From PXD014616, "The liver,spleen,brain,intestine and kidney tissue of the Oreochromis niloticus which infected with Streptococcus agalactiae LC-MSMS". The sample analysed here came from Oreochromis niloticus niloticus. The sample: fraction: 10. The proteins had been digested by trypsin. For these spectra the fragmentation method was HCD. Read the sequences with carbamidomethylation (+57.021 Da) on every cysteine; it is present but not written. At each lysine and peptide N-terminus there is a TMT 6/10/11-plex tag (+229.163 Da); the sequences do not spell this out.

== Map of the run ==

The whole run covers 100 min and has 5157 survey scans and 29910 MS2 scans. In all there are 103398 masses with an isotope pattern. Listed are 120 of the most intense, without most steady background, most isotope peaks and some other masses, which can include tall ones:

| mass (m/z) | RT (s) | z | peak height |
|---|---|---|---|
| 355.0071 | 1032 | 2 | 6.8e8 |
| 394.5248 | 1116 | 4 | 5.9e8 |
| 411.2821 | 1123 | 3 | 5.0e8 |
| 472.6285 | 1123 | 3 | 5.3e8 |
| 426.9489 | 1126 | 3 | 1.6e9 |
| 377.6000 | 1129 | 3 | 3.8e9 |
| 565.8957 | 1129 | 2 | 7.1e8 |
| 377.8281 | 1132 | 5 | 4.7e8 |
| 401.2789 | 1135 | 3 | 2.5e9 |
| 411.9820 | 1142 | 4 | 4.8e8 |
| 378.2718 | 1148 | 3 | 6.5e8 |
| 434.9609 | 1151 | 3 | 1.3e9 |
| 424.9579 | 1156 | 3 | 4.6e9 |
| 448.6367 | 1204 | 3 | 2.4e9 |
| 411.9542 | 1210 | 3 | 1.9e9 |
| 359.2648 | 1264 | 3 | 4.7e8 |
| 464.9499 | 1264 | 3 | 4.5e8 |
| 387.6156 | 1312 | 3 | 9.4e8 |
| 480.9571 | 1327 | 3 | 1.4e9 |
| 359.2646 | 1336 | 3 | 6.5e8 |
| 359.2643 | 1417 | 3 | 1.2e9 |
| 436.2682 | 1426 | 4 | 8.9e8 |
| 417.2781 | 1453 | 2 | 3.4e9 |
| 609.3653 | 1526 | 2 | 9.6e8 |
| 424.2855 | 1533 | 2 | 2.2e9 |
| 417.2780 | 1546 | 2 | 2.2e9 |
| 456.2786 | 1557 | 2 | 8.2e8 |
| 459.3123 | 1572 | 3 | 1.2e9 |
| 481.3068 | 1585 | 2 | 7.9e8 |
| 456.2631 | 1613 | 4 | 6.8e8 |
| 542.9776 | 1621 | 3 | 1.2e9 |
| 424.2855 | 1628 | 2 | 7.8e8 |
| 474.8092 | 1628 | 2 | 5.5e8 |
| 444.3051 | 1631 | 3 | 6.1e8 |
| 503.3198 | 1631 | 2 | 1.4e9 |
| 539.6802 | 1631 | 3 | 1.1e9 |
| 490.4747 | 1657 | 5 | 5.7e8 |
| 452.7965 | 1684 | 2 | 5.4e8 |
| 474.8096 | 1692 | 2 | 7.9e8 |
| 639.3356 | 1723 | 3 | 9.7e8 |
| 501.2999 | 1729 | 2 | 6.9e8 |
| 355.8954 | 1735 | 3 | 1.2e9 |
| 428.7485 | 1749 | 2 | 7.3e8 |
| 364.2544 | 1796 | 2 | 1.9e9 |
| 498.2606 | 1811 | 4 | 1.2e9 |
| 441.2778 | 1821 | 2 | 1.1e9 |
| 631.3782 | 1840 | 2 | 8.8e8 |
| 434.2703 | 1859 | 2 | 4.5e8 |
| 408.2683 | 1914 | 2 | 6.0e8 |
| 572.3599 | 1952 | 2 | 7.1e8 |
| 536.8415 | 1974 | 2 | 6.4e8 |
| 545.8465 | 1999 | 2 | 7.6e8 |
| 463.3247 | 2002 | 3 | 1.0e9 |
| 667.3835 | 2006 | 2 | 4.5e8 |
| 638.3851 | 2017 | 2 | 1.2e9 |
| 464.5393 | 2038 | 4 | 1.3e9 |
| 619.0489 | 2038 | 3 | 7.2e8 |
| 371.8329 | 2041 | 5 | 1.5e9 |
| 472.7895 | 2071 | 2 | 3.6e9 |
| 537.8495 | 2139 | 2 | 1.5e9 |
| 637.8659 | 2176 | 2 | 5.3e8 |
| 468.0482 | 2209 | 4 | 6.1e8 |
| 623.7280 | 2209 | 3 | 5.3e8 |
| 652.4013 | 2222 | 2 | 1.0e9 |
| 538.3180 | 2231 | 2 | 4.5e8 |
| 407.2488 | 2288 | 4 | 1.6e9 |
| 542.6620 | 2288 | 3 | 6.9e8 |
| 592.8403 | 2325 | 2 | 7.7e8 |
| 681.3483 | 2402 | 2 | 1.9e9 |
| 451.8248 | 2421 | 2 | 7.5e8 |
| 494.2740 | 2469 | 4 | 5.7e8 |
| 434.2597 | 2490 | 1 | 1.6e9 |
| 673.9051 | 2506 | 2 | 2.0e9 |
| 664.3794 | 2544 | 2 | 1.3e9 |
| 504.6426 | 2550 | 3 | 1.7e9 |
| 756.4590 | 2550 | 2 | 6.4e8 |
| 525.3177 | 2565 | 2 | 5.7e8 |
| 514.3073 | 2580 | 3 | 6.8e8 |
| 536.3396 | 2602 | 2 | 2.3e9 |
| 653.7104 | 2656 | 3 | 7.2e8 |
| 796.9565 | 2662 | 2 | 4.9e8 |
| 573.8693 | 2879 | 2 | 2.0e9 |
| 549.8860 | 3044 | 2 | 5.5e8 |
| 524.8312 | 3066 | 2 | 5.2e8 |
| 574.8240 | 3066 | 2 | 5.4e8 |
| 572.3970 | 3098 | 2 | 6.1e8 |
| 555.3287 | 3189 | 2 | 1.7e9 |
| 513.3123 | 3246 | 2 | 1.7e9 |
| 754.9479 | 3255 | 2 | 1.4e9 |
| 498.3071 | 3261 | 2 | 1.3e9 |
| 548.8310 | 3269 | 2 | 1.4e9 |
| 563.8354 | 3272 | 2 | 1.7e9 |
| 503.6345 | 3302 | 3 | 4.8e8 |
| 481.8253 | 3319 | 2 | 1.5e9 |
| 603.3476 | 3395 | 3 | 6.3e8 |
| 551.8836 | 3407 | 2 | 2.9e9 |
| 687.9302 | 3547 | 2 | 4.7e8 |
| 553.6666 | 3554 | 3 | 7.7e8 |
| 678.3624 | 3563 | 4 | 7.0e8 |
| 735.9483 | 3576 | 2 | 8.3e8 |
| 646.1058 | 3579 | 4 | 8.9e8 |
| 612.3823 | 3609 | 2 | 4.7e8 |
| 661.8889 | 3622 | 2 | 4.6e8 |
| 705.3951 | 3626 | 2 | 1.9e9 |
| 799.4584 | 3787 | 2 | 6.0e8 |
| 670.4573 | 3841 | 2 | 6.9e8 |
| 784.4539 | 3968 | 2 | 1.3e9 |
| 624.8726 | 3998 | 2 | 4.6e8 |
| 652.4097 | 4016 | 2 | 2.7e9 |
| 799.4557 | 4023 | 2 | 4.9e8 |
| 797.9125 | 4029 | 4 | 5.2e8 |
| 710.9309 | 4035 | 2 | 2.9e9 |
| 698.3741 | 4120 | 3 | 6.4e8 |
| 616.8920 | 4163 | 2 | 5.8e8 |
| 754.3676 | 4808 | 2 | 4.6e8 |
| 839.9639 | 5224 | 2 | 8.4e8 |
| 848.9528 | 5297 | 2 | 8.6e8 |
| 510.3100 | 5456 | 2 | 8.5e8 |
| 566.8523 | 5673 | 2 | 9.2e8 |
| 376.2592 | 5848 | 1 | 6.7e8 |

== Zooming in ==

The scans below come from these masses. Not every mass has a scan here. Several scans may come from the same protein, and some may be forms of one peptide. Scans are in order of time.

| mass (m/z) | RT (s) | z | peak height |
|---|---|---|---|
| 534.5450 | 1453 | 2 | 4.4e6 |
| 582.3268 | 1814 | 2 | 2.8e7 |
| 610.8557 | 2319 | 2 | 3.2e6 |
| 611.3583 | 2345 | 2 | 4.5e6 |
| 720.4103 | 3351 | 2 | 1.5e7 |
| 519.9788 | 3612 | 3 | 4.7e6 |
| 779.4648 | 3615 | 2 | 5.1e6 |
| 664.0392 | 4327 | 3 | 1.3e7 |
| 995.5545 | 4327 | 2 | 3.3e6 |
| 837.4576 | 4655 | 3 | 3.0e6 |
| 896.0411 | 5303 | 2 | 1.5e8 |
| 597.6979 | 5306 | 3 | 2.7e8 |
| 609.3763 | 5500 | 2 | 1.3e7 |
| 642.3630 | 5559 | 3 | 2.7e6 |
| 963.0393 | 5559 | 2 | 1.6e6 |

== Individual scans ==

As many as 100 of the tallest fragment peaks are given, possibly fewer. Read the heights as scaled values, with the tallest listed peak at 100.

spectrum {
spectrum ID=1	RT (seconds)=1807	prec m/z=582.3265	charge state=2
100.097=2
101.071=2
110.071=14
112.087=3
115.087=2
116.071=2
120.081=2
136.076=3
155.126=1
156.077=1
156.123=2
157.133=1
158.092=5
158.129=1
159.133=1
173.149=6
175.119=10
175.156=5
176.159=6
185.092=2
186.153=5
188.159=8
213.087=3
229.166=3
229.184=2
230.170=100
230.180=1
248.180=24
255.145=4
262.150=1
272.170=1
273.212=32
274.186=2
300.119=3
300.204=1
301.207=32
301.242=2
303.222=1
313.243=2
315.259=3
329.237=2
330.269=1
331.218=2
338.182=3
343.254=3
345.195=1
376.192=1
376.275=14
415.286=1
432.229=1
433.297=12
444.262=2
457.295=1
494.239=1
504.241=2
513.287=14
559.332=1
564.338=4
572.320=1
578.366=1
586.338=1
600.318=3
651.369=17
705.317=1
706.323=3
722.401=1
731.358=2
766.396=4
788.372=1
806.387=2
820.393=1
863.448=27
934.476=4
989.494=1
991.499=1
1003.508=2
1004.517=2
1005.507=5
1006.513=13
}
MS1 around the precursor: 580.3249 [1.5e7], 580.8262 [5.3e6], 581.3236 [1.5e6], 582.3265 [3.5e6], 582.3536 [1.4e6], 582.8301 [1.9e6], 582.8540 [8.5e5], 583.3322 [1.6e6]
What it could be: {"APDSMGK": 0.95}
From: Peripherin (PRPH, I3KSS6)
Annotation: 376.275 [y1], 433.297 [y2], 564.338 [y3], 651.369 [y4], 766.396 [y5], 863.448 [y6], 432.229 [y6 2+], 301.207 [b1], 513.287 [b3], 600.318 [b4], 731.358 [b5], 415.286 [y2-H2O], 273.212 [a1], 572.320 [a4], 300.119 [int(PDS)], 230.170 [whole tag]

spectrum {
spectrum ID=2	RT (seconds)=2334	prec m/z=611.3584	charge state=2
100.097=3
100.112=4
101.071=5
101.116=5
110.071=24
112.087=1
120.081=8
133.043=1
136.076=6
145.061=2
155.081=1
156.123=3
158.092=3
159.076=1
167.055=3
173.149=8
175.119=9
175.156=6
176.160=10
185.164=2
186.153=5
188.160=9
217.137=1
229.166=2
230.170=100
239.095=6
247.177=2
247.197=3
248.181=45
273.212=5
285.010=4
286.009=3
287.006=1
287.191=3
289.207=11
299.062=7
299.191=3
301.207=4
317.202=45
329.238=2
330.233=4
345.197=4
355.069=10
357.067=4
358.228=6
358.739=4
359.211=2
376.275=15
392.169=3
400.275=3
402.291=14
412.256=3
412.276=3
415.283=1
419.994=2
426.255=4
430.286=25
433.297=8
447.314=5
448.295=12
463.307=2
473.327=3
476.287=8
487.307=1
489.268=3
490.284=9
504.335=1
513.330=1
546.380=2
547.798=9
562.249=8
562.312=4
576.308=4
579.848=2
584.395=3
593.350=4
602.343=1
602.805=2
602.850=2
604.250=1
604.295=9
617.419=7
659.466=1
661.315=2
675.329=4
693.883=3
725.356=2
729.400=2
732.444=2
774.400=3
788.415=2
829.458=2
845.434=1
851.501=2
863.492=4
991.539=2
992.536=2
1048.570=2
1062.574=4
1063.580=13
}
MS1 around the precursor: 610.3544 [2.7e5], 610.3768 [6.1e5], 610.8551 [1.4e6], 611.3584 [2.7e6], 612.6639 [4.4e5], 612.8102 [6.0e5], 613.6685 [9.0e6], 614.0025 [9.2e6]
What it could be: {"QMDAIGK as its M+1 isotope": 0.75}
From: Peripherin (PRPH, I3KSS6), if the peptide is right
Annotation: 376.275 [y1], 433.297 [y2], 546.380 [y3], 617.419 [y4], 732.444 [y5], 863.492 [y6], 358.228 [b1], 489.268 [b2], 604.295 [b3], 675.329 [b4], 788.415 [b5], 845.434 [b6], 415.283 [y2-H2O], 330.233 [a1], 602.343 [p-NH3 2+], 101.071 [Q immonium], 230.170 [whole tag], 602.850 [p-NH3 2+ 13C]

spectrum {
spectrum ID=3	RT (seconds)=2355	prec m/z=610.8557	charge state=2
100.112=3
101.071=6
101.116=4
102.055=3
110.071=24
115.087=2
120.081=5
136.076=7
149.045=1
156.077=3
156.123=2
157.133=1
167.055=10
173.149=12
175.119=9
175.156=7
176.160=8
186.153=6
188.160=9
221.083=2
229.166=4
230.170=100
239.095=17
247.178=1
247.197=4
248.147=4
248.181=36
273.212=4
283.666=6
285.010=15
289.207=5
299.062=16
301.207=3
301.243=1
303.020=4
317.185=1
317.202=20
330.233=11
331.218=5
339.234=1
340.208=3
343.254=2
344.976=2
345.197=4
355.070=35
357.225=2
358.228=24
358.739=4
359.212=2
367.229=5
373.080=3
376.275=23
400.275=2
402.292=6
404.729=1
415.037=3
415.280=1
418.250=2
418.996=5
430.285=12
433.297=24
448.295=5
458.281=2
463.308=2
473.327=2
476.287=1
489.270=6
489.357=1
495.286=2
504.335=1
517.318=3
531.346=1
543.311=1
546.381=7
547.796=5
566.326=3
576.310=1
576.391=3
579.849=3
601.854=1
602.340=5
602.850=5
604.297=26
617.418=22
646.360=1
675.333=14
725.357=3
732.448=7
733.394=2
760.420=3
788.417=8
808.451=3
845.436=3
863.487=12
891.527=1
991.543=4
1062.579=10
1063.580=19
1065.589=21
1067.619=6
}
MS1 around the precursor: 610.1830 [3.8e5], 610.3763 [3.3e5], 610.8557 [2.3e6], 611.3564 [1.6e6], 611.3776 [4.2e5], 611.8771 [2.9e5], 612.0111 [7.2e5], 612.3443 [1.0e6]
What it could be: {"QMDAIGK": 0.99}
From: Peripherin (PRPH, I3KSS6)
Annotation: 376.275 [y1], 433.297 [y2], 546.381 [y3], 617.418 [y4], 732.448 [y5], 863.487 [y6], 358.228 [b1], 489.270 [b2], 604.297 [b3], 675.333 [b4], 788.417 [b5], 845.436 [b6], 330.233 [a1], 760.420 [a5], 601.854 [p-H2O 2+], 602.340 [p-NH3 2+], 101.071 [Q immonium], 230.170 [whole tag]

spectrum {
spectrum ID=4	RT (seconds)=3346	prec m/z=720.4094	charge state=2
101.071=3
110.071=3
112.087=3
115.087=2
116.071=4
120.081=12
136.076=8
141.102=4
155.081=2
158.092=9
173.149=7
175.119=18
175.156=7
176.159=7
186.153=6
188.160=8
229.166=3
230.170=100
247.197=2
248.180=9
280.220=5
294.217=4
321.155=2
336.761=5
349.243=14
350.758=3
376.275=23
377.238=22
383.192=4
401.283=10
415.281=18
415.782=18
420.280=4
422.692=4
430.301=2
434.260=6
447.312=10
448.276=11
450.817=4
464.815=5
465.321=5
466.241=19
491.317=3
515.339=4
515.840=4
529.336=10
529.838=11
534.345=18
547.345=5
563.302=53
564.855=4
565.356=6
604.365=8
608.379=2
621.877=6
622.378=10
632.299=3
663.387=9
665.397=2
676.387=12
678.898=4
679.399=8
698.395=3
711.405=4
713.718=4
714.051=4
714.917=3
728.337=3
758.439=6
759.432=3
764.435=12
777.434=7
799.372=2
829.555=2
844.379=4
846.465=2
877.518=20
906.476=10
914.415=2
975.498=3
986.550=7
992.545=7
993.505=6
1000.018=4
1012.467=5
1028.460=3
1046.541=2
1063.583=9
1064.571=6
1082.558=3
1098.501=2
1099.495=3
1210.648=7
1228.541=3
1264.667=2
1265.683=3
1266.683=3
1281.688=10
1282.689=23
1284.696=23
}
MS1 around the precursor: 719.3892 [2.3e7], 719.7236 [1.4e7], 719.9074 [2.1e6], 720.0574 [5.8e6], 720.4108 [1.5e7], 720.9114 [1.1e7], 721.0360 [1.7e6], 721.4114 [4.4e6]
What it could be: {"FADLTESAK": 0.99}
From: Peripherin (PRPH, I3KSS6)
Annotation: 376.275 [y1], 447.312 [y2], 534.345 [y3], 663.387 [y4], 764.435 [y5], 877.518 [y6], 992.545 [y7], 1063.583 [y8], 377.238 [b1], 448.276 [b2], 563.302 [b3], 676.387 [b4], 777.434 [b5], 906.476 [b6], 993.505 [b7], 975.498 [b7-H2O], 1046.541 [b8-H2O], 349.243 [a1], 420.280 [a2], 711.405 [p-H2O 2+], 120.081 [F immonium], 230.170 [whole tag]

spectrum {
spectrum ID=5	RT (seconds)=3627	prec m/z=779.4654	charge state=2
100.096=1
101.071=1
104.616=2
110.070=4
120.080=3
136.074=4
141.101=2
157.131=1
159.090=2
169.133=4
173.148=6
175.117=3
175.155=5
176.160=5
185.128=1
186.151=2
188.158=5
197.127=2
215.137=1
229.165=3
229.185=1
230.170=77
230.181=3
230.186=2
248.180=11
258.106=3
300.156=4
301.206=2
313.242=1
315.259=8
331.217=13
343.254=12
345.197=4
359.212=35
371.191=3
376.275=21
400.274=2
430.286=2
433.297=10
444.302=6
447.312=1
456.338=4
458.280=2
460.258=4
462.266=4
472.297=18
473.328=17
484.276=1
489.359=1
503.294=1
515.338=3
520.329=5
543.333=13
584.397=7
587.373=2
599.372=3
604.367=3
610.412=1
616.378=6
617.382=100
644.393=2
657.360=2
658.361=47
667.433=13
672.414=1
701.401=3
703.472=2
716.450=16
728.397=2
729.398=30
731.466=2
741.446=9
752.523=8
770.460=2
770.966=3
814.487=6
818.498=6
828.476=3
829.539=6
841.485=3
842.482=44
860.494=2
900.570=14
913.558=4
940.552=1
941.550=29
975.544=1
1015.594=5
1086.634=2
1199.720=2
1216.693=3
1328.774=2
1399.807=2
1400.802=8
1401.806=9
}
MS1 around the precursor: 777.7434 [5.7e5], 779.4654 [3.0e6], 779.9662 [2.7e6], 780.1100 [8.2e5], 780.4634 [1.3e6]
What it could be: {"ELADALVPSGK": 0.99}
From: Acid ceramidase (ASAH1, I3JV80)
Annotation: 376.275 [y1], 433.297 [y2], 520.329 [y3], 617.382 [y4], 716.450 [y5], 829.539 [y6], 900.570 [y7], 1015.594 [y8], 1086.634 [y9], 1199.720 [y10], 359.212 [b1], 472.297 [b2], 543.333 [b3], 658.361 [b4], 729.398 [b5], 842.482 [b6], 941.550 [b7], 599.372 [y4-H2O], 331.217 [a1], 444.302 [a2], 515.338 [a3], 701.401 [a5], 814.487 [a6], 913.558 [a7], 770.460 [p-H2O 2+], 169.133 [int(VP-CO)], 185.128 [int(LA)], 197.127 [int(VP)], 258.106 [int(ADA)], 300.156 [int(LAD)], 371.191 [int(LADA)], 230.170 [whole tag], 770.966 [p-H2O 2+ 13C]

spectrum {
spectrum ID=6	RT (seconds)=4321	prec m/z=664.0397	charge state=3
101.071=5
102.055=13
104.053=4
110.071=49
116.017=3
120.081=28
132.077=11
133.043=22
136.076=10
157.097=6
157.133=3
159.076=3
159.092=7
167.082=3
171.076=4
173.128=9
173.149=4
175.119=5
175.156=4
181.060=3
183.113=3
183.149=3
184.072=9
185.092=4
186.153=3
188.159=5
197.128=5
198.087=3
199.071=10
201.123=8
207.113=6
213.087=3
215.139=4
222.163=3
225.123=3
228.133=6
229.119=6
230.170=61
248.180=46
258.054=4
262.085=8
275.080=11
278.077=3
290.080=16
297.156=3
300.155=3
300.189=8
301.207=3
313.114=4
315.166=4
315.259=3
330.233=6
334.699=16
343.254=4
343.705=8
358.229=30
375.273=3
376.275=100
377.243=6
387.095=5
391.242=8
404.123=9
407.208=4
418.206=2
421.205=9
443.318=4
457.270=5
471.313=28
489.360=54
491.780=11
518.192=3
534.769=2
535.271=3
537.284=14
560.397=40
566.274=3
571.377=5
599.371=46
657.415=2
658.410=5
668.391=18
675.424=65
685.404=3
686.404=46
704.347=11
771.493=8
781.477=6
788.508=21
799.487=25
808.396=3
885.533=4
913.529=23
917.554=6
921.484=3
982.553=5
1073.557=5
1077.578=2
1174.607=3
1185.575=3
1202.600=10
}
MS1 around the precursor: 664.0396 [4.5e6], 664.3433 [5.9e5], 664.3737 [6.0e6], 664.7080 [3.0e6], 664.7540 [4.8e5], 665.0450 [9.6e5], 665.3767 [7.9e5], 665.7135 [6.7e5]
What it could be: {"QIQSLNCEIDALK": 0.99}
From: Peripherin (PRPH, I3KSS6)
Annotation: 376.275 [y1], 489.360 [y2], 560.397 [y3], 675.424 [y4], 788.508 [y5], 917.554 [y6], 1077.578 [y7], 358.229 [b1], 471.313 [b2], 599.371 [b3], 686.404 [b4], 799.487 [b5], 913.529 [b6], 1073.557 [b7], 1202.600 [b8], 657.415 [y4-H2O], 1174.607 [y8-NH3], 668.391 [b4-H2O], 781.477 [b5-H2O], 1185.575 [b8-NH3], 330.233 [a1], 443.318 [a2], 571.377 [a3], 658.410 [a4], 771.493 [a5], 885.533 [a6], 173.128 [int(SL-CO)], 183.113 [int(SL-H2O)], 201.123 [int(SL)], 228.133 [int(LN)], 229.119 [int(ID)], 262.085 [int(CE-CO)], 275.080 [int(NC)], 290.080 [int(CE)], 297.156 [int(SLN-H2O)], 300.155 [int(IDA)], 315.166 [int(SLN)], 404.123 [int(NCE)], 518.192 [int(CEID)], 101.071 [Q immonium], 102.055 [E immonium], 133.043 [C(cam) immonium], 230.170 [whole tag]

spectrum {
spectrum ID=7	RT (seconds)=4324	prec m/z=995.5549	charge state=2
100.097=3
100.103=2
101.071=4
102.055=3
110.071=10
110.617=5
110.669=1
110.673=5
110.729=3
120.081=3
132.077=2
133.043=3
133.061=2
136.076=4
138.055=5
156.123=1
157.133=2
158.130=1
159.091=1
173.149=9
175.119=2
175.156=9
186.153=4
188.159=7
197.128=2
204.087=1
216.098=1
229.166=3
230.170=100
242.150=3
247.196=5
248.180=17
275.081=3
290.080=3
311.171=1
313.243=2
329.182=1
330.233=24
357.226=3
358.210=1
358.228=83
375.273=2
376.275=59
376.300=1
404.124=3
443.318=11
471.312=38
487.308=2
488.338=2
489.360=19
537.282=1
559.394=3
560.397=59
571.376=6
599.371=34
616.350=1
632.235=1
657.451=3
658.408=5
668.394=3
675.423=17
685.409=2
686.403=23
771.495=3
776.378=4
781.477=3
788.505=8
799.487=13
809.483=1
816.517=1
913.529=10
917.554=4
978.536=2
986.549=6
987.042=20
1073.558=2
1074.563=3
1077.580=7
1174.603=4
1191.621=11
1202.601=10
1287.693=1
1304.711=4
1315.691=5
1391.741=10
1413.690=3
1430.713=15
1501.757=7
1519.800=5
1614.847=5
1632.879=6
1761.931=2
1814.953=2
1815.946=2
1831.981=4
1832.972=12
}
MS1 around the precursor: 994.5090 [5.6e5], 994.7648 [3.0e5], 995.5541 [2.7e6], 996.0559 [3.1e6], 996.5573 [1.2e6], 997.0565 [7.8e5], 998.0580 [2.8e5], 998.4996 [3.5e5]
Same neutral mass as scan 6, at another charge and at about the same time. Shared peaks include scan 6's b8, y1, y2, y3, y4, y5, y6 and y7.
What it could be: {"QIQSLNCEIDALK": 0.99}
From: Peripherin (PRPH, I3KSS6)
Annotation: 376.275 [y1], 489.360 [y2], 560.397 [y3], 675.423 [y4], 788.505 [y5], 917.554 [y6], 1077.580 [y7], 1191.621 [y8], 1304.711 [y9], 1391.741 [y10], 1519.800 [y11], 1632.879 [y12], 358.228 [b1], 471.312 [b2], 599.371 [b3], 686.403 [b4], 799.487 [b5], 913.529 [b6], 1073.558 [b7], 1202.601 [b8], 1315.691 [b9], 1430.713 [b10], 1501.757 [b11], 1614.847 [b12], 1174.603 [y8-NH3], 668.394 [b4-H2O], 781.477 [b5-H2O], 1413.690 [b10-NH3], 330.233 [a1], 443.318 [a2], 571.376 [a3], 658.408 [a4], 771.495 [a5], 1287.693 [a9], 986.549 [p-H2O 2+], 987.042 [p-NH3 2+], 216.098 [int(QS)], 242.150 [int(IQ)], 275.081 [int(NC)], 290.080 [int(CE)], 311.171 [int(IQS-H2O)], 329.182 [int(IQS)], 404.124 [int(NCE)], 101.071 [Q immonium], 102.055 [E immonium], 133.043 [C(cam) immonium], 230.170 [whole tag], 1074.563 [b7 13C]

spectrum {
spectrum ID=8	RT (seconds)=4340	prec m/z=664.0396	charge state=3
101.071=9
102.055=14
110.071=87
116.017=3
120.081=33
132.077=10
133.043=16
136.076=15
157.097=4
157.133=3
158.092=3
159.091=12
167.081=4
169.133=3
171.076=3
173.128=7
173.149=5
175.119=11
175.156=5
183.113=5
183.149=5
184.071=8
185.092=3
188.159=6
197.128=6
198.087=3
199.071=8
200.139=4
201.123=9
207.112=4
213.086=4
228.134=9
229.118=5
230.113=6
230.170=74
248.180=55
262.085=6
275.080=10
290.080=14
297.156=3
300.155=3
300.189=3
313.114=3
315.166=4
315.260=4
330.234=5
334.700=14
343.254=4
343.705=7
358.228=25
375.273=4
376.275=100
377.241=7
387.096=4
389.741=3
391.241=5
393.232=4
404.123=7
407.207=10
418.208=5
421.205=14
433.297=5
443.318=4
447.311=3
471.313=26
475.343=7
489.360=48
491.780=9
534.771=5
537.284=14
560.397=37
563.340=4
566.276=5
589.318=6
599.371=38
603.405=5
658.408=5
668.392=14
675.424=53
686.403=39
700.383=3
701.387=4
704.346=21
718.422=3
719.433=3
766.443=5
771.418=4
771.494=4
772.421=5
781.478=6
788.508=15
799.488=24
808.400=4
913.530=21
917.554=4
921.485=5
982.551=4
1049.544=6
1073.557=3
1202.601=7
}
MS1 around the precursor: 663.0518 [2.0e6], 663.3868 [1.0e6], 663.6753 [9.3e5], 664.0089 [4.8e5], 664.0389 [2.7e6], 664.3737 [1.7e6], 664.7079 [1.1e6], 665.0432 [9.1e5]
The same precursor as scan 6 and at about the same time. The peaks in common include scan 6's b7, b8, y1, y2, y3, y4, y5 and y6.
What it could be: {"QIQSLNCEIDALK": 0.99}
From: Peripherin (PRPH, I3KSS6)
Annotation: 376.275 [y1], 489.360 [y2], 560.397 [y3], 675.424 [y4], 788.508 [y5], 917.554 [y6], 358.228 [b1], 471.313 [b2], 599.371 [b3], 686.403 [b4], 799.488 [b5], 913.530 [b6], 1073.557 [b7], 1202.601 [b8], 668.392 [b4-H2O], 781.478 [b5-H2O], 330.234 [a1], 443.318 [a2], 658.408 [a4], 771.494 [a5], 297.156 [int(SLN-H2O)], 300.155 [int(IDA)], 315.166 [int(SLN)], 404.123 [int(NCE)], 101.071 [Q immonium], 102.055 [E immonium], 133.043 [C(cam) immonium], 230.170 [whole tag]

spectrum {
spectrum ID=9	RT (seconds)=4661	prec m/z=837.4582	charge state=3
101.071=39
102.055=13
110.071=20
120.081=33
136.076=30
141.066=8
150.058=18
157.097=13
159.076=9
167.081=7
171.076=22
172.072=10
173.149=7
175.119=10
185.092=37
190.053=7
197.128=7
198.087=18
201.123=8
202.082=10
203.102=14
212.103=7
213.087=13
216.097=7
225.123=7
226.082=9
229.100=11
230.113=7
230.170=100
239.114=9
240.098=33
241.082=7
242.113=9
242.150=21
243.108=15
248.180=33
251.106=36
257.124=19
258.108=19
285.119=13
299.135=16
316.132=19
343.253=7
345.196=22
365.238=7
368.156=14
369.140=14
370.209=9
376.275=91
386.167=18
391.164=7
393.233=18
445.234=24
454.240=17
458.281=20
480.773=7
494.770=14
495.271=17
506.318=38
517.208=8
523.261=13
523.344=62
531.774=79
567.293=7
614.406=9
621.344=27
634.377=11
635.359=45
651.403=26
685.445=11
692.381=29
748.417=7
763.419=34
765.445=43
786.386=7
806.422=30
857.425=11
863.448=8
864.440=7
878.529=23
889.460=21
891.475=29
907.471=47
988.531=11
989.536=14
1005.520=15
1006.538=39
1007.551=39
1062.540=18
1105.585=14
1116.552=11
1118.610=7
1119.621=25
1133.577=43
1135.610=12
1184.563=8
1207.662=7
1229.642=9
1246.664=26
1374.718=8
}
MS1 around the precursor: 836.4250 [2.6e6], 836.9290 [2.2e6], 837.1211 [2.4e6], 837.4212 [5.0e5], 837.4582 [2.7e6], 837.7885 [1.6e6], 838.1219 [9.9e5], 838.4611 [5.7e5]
What it could be: {"YLEQQNGALQQELNQFK as its M+1 isotope": 0.98}
From: Peripherin (PRPH, I3KSS6)
Annotation: 376.275 [y1], 523.344 [y2], 651.403 [y3], 765.445 [y4], 878.529 [y5], 393.233 [b1], 506.318 [b2], 635.359 [b3], 763.419 [b4], 891.475 [b5], 1005.520 [b6], 1062.540 [b7], 1133.577 [b8], 1246.664 [b9], 1374.718 [b10], 634.377 [y3-NH3], 748.417 [y4-NH3], 1118.610 [y7-NH3], 1116.552 [b8-NH3], 1229.642 [b9-NH3], 365.238 [a1], 1105.585 [a8], 242.150 [int(GAL)], 243.108 [int(NGA)], 368.156 [int(EQQ-H2O)], 370.209 [int(LQQ)], 386.167 [int(EQQ)], 101.071 [Q immonium], 102.055 [E immonium], 120.081 [F immonium], 136.076 [Y immonium], 230.170 [whole tag], 1119.621 [y7-NH3 13C]

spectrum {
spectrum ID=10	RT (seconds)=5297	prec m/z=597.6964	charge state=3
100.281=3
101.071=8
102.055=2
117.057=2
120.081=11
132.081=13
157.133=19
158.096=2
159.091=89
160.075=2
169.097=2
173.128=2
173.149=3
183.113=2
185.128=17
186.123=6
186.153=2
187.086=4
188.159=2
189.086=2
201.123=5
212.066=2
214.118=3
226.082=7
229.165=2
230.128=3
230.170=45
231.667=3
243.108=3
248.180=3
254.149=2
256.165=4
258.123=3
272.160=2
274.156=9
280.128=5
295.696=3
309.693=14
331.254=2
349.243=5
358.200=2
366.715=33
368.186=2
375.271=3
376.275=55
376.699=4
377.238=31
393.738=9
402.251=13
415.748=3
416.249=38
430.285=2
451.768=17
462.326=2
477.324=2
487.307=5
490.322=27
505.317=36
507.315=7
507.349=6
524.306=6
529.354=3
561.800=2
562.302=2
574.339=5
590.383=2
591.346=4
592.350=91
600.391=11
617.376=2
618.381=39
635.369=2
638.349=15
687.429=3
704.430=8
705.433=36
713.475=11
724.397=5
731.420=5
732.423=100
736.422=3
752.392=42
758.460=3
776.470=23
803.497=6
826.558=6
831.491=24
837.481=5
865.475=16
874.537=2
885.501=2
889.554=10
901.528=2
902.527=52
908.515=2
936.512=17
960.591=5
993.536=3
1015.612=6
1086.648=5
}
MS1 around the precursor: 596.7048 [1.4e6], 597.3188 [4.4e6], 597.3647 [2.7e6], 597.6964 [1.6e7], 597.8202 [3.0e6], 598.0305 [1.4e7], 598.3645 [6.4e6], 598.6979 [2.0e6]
What it could be: {"FLQNVALALSEK": 0.99}
From: Hemoglobin subunit alpha-B (LOC109201896, A0A669CYL7) (or a close relative)
Annotation: 376.275 [y1], 505.317 [y2], 592.350 [y3], 705.433 [y4], 776.470 [y5], 889.554 [y6], 960.591 [y7], 377.238 [b1], 490.322 [b2], 618.381 [b3], 732.423 [b4], 831.491 [b5], 902.527 [b6], 1015.612 [b7], 1086.648 [b8], 487.307 [y2-H2O], 574.339 [y3-H2O], 687.429 [y4-H2O], 758.460 [y5-H2O], 885.501 [b6-NH3], 349.243 [a1], 462.326 [a2], 590.383 [a3], 704.430 [a4], 803.497 [a5], 874.537 [a6], 157.133 [int(AL-CO)], 173.128 [int(LS-CO)], 183.113 [int(LS-H2O)], 185.128 [int(AL)], 186.123 [int(NV-CO)], 201.123 [int(LS)], 214.118 [int(NV)], 243.108 [int(QN)], 254.149 [int(ALS-H2O)], 256.165 [int(ALA)], 272.160 [int(ALS)], 101.071 [Q immonium], 102.055 [E immonium], 120.081 [F immonium], 230.170 [whole tag]

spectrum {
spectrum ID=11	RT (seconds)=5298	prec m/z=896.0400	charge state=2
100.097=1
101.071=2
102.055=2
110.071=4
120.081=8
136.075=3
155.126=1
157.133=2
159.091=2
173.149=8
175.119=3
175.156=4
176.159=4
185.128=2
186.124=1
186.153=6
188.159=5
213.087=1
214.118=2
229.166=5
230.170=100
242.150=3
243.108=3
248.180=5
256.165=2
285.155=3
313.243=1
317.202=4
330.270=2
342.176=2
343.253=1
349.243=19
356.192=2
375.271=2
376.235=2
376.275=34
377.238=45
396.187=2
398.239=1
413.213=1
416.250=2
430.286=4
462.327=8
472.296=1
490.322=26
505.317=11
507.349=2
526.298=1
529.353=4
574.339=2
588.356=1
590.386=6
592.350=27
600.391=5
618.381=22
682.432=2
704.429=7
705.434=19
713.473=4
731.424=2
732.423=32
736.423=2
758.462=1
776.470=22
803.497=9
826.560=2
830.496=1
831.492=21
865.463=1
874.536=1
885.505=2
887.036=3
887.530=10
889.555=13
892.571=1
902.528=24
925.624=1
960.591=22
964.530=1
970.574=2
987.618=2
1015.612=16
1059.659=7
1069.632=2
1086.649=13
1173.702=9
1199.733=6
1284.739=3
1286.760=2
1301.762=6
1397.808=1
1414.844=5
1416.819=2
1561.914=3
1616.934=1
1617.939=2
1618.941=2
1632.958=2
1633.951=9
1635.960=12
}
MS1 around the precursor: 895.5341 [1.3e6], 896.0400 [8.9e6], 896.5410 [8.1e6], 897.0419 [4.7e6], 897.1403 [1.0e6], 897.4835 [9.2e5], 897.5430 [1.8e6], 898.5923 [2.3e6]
Same neutral mass as scan 10, at another charge and at about the same time. Recurring here: scan 10's b8, y1, y2, y3, y4, y5, y6 and y7.
What it could be: {"FLQNVALALSEK": 0.99}
From: Hemoglobin subunit alpha-B (LOC109201896, A0A669CYL7) (or a close relative)
Annotation: 376.275 [y1], 505.317 [y2], 592.350 [y3], 705.434 [y4], 776.470 [y5], 889.555 [y6], 960.591 [y7], 1059.659 [y8], 1173.702 [y9], 1301.762 [y10], 1414.844 [y11], 377.238 [b1], 490.322 [b2], 618.381 [b3], 732.423 [b4], 831.492 [b5], 902.528 [b6], 1015.612 [b7], 1086.649 [b8], 1199.733 [b9], 1286.760 [b10], 574.339 [y3-H2O], 758.462 [y5-H2O], 1284.739 [y10-NH3], 885.505 [b6-NH3], 1069.632 [b8-NH3], 1397.808 [b11-H2O], 349.243 [a1], 462.327 [a2], 590.386 [a3], 704.429 [a4], 803.497 [a5], 874.536 [a6], 987.618 [a7], 887.036 [p-H2O 2+], 887.530 [p-NH3 2+], 157.133 [int(AL-CO)], 185.128 [int(AL)], 186.124 [int(NV-CO)], 214.118 [int(NV)], 242.150 [int(LQ)], 243.108 [int(QN)], 256.165 [int(ALA)], 285.155 [int(NVA)], 342.176 [int(QNV)], 356.192 [int(LQN)], 398.239 [int(NVAL)], 413.213 [int(QNVA)], 101.071 [Q immonium], 102.055 [E immonium], 120.081 [F immonium], 230.170 [whole tag]

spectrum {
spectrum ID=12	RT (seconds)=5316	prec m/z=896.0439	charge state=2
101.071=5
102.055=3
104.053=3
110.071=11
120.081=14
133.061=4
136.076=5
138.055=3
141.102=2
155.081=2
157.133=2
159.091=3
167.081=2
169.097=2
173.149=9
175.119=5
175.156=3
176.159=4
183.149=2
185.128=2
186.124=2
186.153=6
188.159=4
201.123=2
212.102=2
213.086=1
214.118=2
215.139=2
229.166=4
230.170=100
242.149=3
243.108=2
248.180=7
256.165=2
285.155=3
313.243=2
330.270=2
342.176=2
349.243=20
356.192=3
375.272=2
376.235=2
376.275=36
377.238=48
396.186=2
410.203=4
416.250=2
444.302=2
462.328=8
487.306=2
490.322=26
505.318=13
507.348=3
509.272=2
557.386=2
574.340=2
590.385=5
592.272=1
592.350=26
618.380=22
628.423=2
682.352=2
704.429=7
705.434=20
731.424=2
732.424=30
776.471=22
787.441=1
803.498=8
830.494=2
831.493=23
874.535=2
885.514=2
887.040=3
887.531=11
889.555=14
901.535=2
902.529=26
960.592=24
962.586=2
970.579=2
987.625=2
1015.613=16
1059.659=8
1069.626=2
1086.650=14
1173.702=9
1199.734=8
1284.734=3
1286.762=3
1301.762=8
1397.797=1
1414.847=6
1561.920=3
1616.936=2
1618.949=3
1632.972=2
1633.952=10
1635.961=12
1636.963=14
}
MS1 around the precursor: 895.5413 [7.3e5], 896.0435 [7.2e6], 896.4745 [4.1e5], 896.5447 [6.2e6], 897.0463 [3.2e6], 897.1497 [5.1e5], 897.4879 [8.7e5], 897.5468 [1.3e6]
The same neutral mass as scan 10, at another charge and at about the same time. Recurring here: that scan's b8, y1, y2, y3, y4, y5, y6 and y7.
What it could be: {"FLQNVALALSEK": 0.99}
From: Hemoglobin subunit alpha-B (LOC109201896, A0A669CYL7) (or a close relative)
Annotation: 376.275 [y1], 505.318 [y2], 592.350 [y3], 705.434 [y4], 776.471 [y5], 889.555 [y6], 960.592 [y7], 1059.659 [y8], 1173.702 [y9], 1301.762 [y10], 1414.847 [y11], 377.238 [b1], 490.322 [b2], 618.380 [b3], 732.424 [b4], 831.493 [b5], 902.529 [b6], 1015.613 [b7], 1086.650 [b8], 1199.734 [b9], 1286.762 [b10], 487.306 [y2-H2O], 574.340 [y3-H2O], 1284.734 [y10-NH3], 1069.626 [b8-NH3], 1397.797 [b11-H2O], 349.243 [a1], 462.328 [a2], 590.385 [a3], 704.429 [a4], 803.498 [a5], 874.535 [a6], 987.625 [a7], 887.040 [p-H2O 2+], 887.531 [p-NH3 2+], 157.133 [int(AL-CO)], 185.128 [int(AL)], 186.124 [int(NV-CO)], 201.123 [int(LS)], 214.118 [int(NV)], 242.149 [int(LQ)], 243.108 [int(QN)], 256.165 [int(ALA)], 285.155 [int(NVA)], 342.176 [int(QNV)], 356.192 [int(LQN)], 101.071 [Q immonium], 102.055 [E immonium], 120.081 [F immonium], 230.170 [whole tag]

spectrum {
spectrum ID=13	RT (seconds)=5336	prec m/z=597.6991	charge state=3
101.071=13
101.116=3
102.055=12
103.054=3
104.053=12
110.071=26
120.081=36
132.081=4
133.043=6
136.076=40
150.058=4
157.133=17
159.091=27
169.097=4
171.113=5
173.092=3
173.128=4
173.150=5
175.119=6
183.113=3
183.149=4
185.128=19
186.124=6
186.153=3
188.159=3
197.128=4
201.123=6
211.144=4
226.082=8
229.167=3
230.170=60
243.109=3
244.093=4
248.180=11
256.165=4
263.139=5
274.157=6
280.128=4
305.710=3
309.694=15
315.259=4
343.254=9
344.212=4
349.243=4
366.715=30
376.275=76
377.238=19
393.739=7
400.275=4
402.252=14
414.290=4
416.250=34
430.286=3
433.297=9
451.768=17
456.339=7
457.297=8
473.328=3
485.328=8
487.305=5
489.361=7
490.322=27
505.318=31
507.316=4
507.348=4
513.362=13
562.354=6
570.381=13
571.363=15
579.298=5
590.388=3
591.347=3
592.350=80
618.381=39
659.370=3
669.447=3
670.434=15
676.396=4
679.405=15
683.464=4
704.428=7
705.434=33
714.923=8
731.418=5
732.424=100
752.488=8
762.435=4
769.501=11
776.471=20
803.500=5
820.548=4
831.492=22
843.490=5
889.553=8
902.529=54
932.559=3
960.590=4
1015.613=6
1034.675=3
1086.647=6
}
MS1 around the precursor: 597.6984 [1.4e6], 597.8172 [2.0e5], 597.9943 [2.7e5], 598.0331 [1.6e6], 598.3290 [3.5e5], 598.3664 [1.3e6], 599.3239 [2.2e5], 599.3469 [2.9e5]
The same neutral mass as scan 12, at another charge and at about the same time. Shared peaks include scan 12's b8, y1, y2, y3, y4, y5, y6 and y7.
What it could be: {"FLQNVALALSEK": 0.99}
From: Hemoglobin subunit alpha-B (LOC109201896, A0A669CYL7) (or a close relative)
Annotation: 376.275 [y1], 505.318 [y2], 592.350 [y3], 705.434 [y4], 776.471 [y5], 889.553 [y6], 960.590 [y7], 377.238 [b1], 490.322 [b2], 618.381 [b3], 732.424 [b4], 831.492 [b5], 902.529 [b6], 1015.613 [b7], 1086.647 [b8], 487.305 [y2-H2O], 344.212 [y4-H2O 2+], 349.243 [a1], 590.388 [a3], 704.428 [a4], 803.500 [a5], 157.133 [int(AL-CO)], 171.113 [int(VA)], 173.128 [int(LS-CO)], 183.113 [int(LS-H2O)], 185.128 [int(AL)], 201.123 [int(LS)], 243.109 [int(QN)], 256.165 [int(ALA)], 101.071 [Q immonium], 102.055 [E immonium], 120.081 [F immonium], 230.170 [whole tag]

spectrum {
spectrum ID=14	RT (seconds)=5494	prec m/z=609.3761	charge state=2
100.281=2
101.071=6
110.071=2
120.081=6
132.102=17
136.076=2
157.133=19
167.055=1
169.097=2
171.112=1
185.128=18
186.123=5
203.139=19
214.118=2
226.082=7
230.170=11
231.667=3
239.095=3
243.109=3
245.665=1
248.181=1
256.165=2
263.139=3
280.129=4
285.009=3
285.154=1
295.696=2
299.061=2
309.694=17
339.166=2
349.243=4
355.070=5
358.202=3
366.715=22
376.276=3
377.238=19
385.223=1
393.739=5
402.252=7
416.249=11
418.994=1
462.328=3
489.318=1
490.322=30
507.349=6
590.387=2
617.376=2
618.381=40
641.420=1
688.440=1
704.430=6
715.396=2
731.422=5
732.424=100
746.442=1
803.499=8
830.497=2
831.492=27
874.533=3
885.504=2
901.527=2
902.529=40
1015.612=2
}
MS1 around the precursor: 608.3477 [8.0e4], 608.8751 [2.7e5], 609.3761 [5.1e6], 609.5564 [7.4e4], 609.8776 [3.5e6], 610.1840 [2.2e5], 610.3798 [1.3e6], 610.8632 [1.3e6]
Compared with scan 11, this peptide measures about 573.33 Da lighter. Recurring here: scan 11's b1, b2, b3, b4, b5, b6 and b7. Shifted by that mass: that scan's y4 to 132.102 (y1 here), y5 to 203.139 (y2 here).
What it could be: {"FLQNVALAL": 0.99}
From: Hemoglobin subunit alpha-B (LOC109201896, A0A669CYL7) (or a close relative)
Annotation: 132.102 [y1], 203.139 [y2], 377.238 [b1], 490.322 [b2], 618.381 [b3], 732.424 [b4], 831.492 [b5], 902.529 [b6], 1015.612 [b7], 185.128 [y2-H2O], 715.396 [b4-NH3], 885.504 [b6-NH3], 349.243 [a1], 462.328 [a2], 590.387 [a3], 704.430 [a4], 803.499 [a5], 874.533 [a6], 171.112 [int(VA)], 186.123 [int(NV-CO)], 214.118 [int(NV)], 243.109 [int(QN)], 256.165 [int(ALA)], 285.154 [int(NVA)], 101.071 [Q immonium], 120.081 [F immonium], 230.170 [whole tag]

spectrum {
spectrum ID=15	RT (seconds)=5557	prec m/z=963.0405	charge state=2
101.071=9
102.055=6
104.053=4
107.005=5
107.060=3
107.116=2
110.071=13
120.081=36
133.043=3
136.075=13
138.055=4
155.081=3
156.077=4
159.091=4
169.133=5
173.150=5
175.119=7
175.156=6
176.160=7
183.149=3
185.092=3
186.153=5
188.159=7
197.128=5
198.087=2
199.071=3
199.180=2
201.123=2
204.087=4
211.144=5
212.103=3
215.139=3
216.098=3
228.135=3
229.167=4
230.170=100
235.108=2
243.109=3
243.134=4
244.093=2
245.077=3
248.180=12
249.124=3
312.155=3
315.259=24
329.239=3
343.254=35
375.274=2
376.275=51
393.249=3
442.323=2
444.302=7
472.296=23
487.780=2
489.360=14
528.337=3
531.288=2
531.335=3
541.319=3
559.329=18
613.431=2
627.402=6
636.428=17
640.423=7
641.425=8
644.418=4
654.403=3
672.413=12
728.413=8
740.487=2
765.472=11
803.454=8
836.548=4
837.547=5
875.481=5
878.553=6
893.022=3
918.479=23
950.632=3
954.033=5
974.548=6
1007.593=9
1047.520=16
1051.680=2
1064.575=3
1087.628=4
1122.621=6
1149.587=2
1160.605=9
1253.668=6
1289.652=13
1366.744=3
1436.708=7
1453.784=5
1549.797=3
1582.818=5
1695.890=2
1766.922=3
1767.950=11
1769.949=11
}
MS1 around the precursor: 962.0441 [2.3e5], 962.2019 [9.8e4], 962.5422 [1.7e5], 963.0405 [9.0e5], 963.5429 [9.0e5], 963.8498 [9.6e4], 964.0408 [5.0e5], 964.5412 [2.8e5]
What it could be: {"IESLMDEIEFLK": 0.99}
From: Peripherin (PRPH, I3KSS6)
Annotation: 376.275 [y1], 489.360 [y2], 636.428 [y3], 765.472 [y4], 878.553 [y5], 1007.593 [y6], 1122.621 [y7], 1253.668 [y8], 1366.744 [y9], 1453.784 [y10], 1582.818 [y11], 343.254 [b1], 472.296 [b2], 559.329 [b3], 672.413 [b4], 803.454 [b5], 918.479 [b6], 1047.520 [b7], 1160.605 [b8], 1289.652 [b9], 1436.708 [b10], 1549.797 [b11], 541.319 [b3-H2O], 654.403 [b4-H2O], 315.259 [a1], 444.302 [a2], 531.335 [a3], 644.418 [a4], 954.033 [p-H2O 2+], 201.123 [int(SL)], 215.139 [int(EI-CO)], 243.134 [int(EI)], 245.077 [int(DE)], 102.055 [E immonium], 104.053 [M immonium], 120.081 [F immonium], 230.170 [whole tag]

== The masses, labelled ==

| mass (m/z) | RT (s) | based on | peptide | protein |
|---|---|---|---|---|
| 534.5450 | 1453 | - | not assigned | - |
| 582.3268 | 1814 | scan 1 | APDSMGK | PRPH |
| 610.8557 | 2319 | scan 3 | QMDAIGK | PRPH |
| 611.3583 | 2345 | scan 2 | QMDAIGK as its M+1 isotope (uncertain) | PRPH, if the peptide is right |
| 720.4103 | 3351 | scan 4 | FADLTESAK | PRPH |
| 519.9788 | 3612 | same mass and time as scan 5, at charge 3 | ELADALVPSGK | ASAH1 |
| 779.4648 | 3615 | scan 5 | ELADALVPSGK | ASAH1 |
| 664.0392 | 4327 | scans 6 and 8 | QIQSLNCEIDALK | PRPH |
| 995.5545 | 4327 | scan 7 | QIQSLNCEIDALK | PRPH |
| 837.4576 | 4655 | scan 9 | YLEQQNGALQQELNQFK as its M+1 isotope | PRPH |
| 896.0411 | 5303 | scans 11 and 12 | FLQNVALALSEK | Hemoglobin subunit alpha-B (A0A669CYL7) (or a close relative) |
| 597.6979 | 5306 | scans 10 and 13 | FLQNVALALSEK | Hemoglobin subunit alpha-B (A0A669CYL7) (or a close relative) |
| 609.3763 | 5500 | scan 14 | FLQNVALAL | Hemoglobin subunit alpha-B (A0A669CYL7) (or a close relative) |
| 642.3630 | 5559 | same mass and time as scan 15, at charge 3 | IESLMDEIEFLK | PRPH |
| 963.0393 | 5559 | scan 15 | IESLMDEIEFLK | PRPH |

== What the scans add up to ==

- Scans 1, 3, 4, 6, 7, 8, 9 and 15: 6 peptides of Peripherin (PRPH, I3KSS6). These scans cover residues 139-155, 180-186, 244-255, 316-324, 343-355 and 451-457 of its 494 residues. Scan 2 may belong here too.
- Scans 10, 11, 12, 13 and 14: 2 peptides of Hemoglobin subunit alpha-B (LOC109201896, A0A669CYL7). These scans cover residues 273-284 of its 286 residues.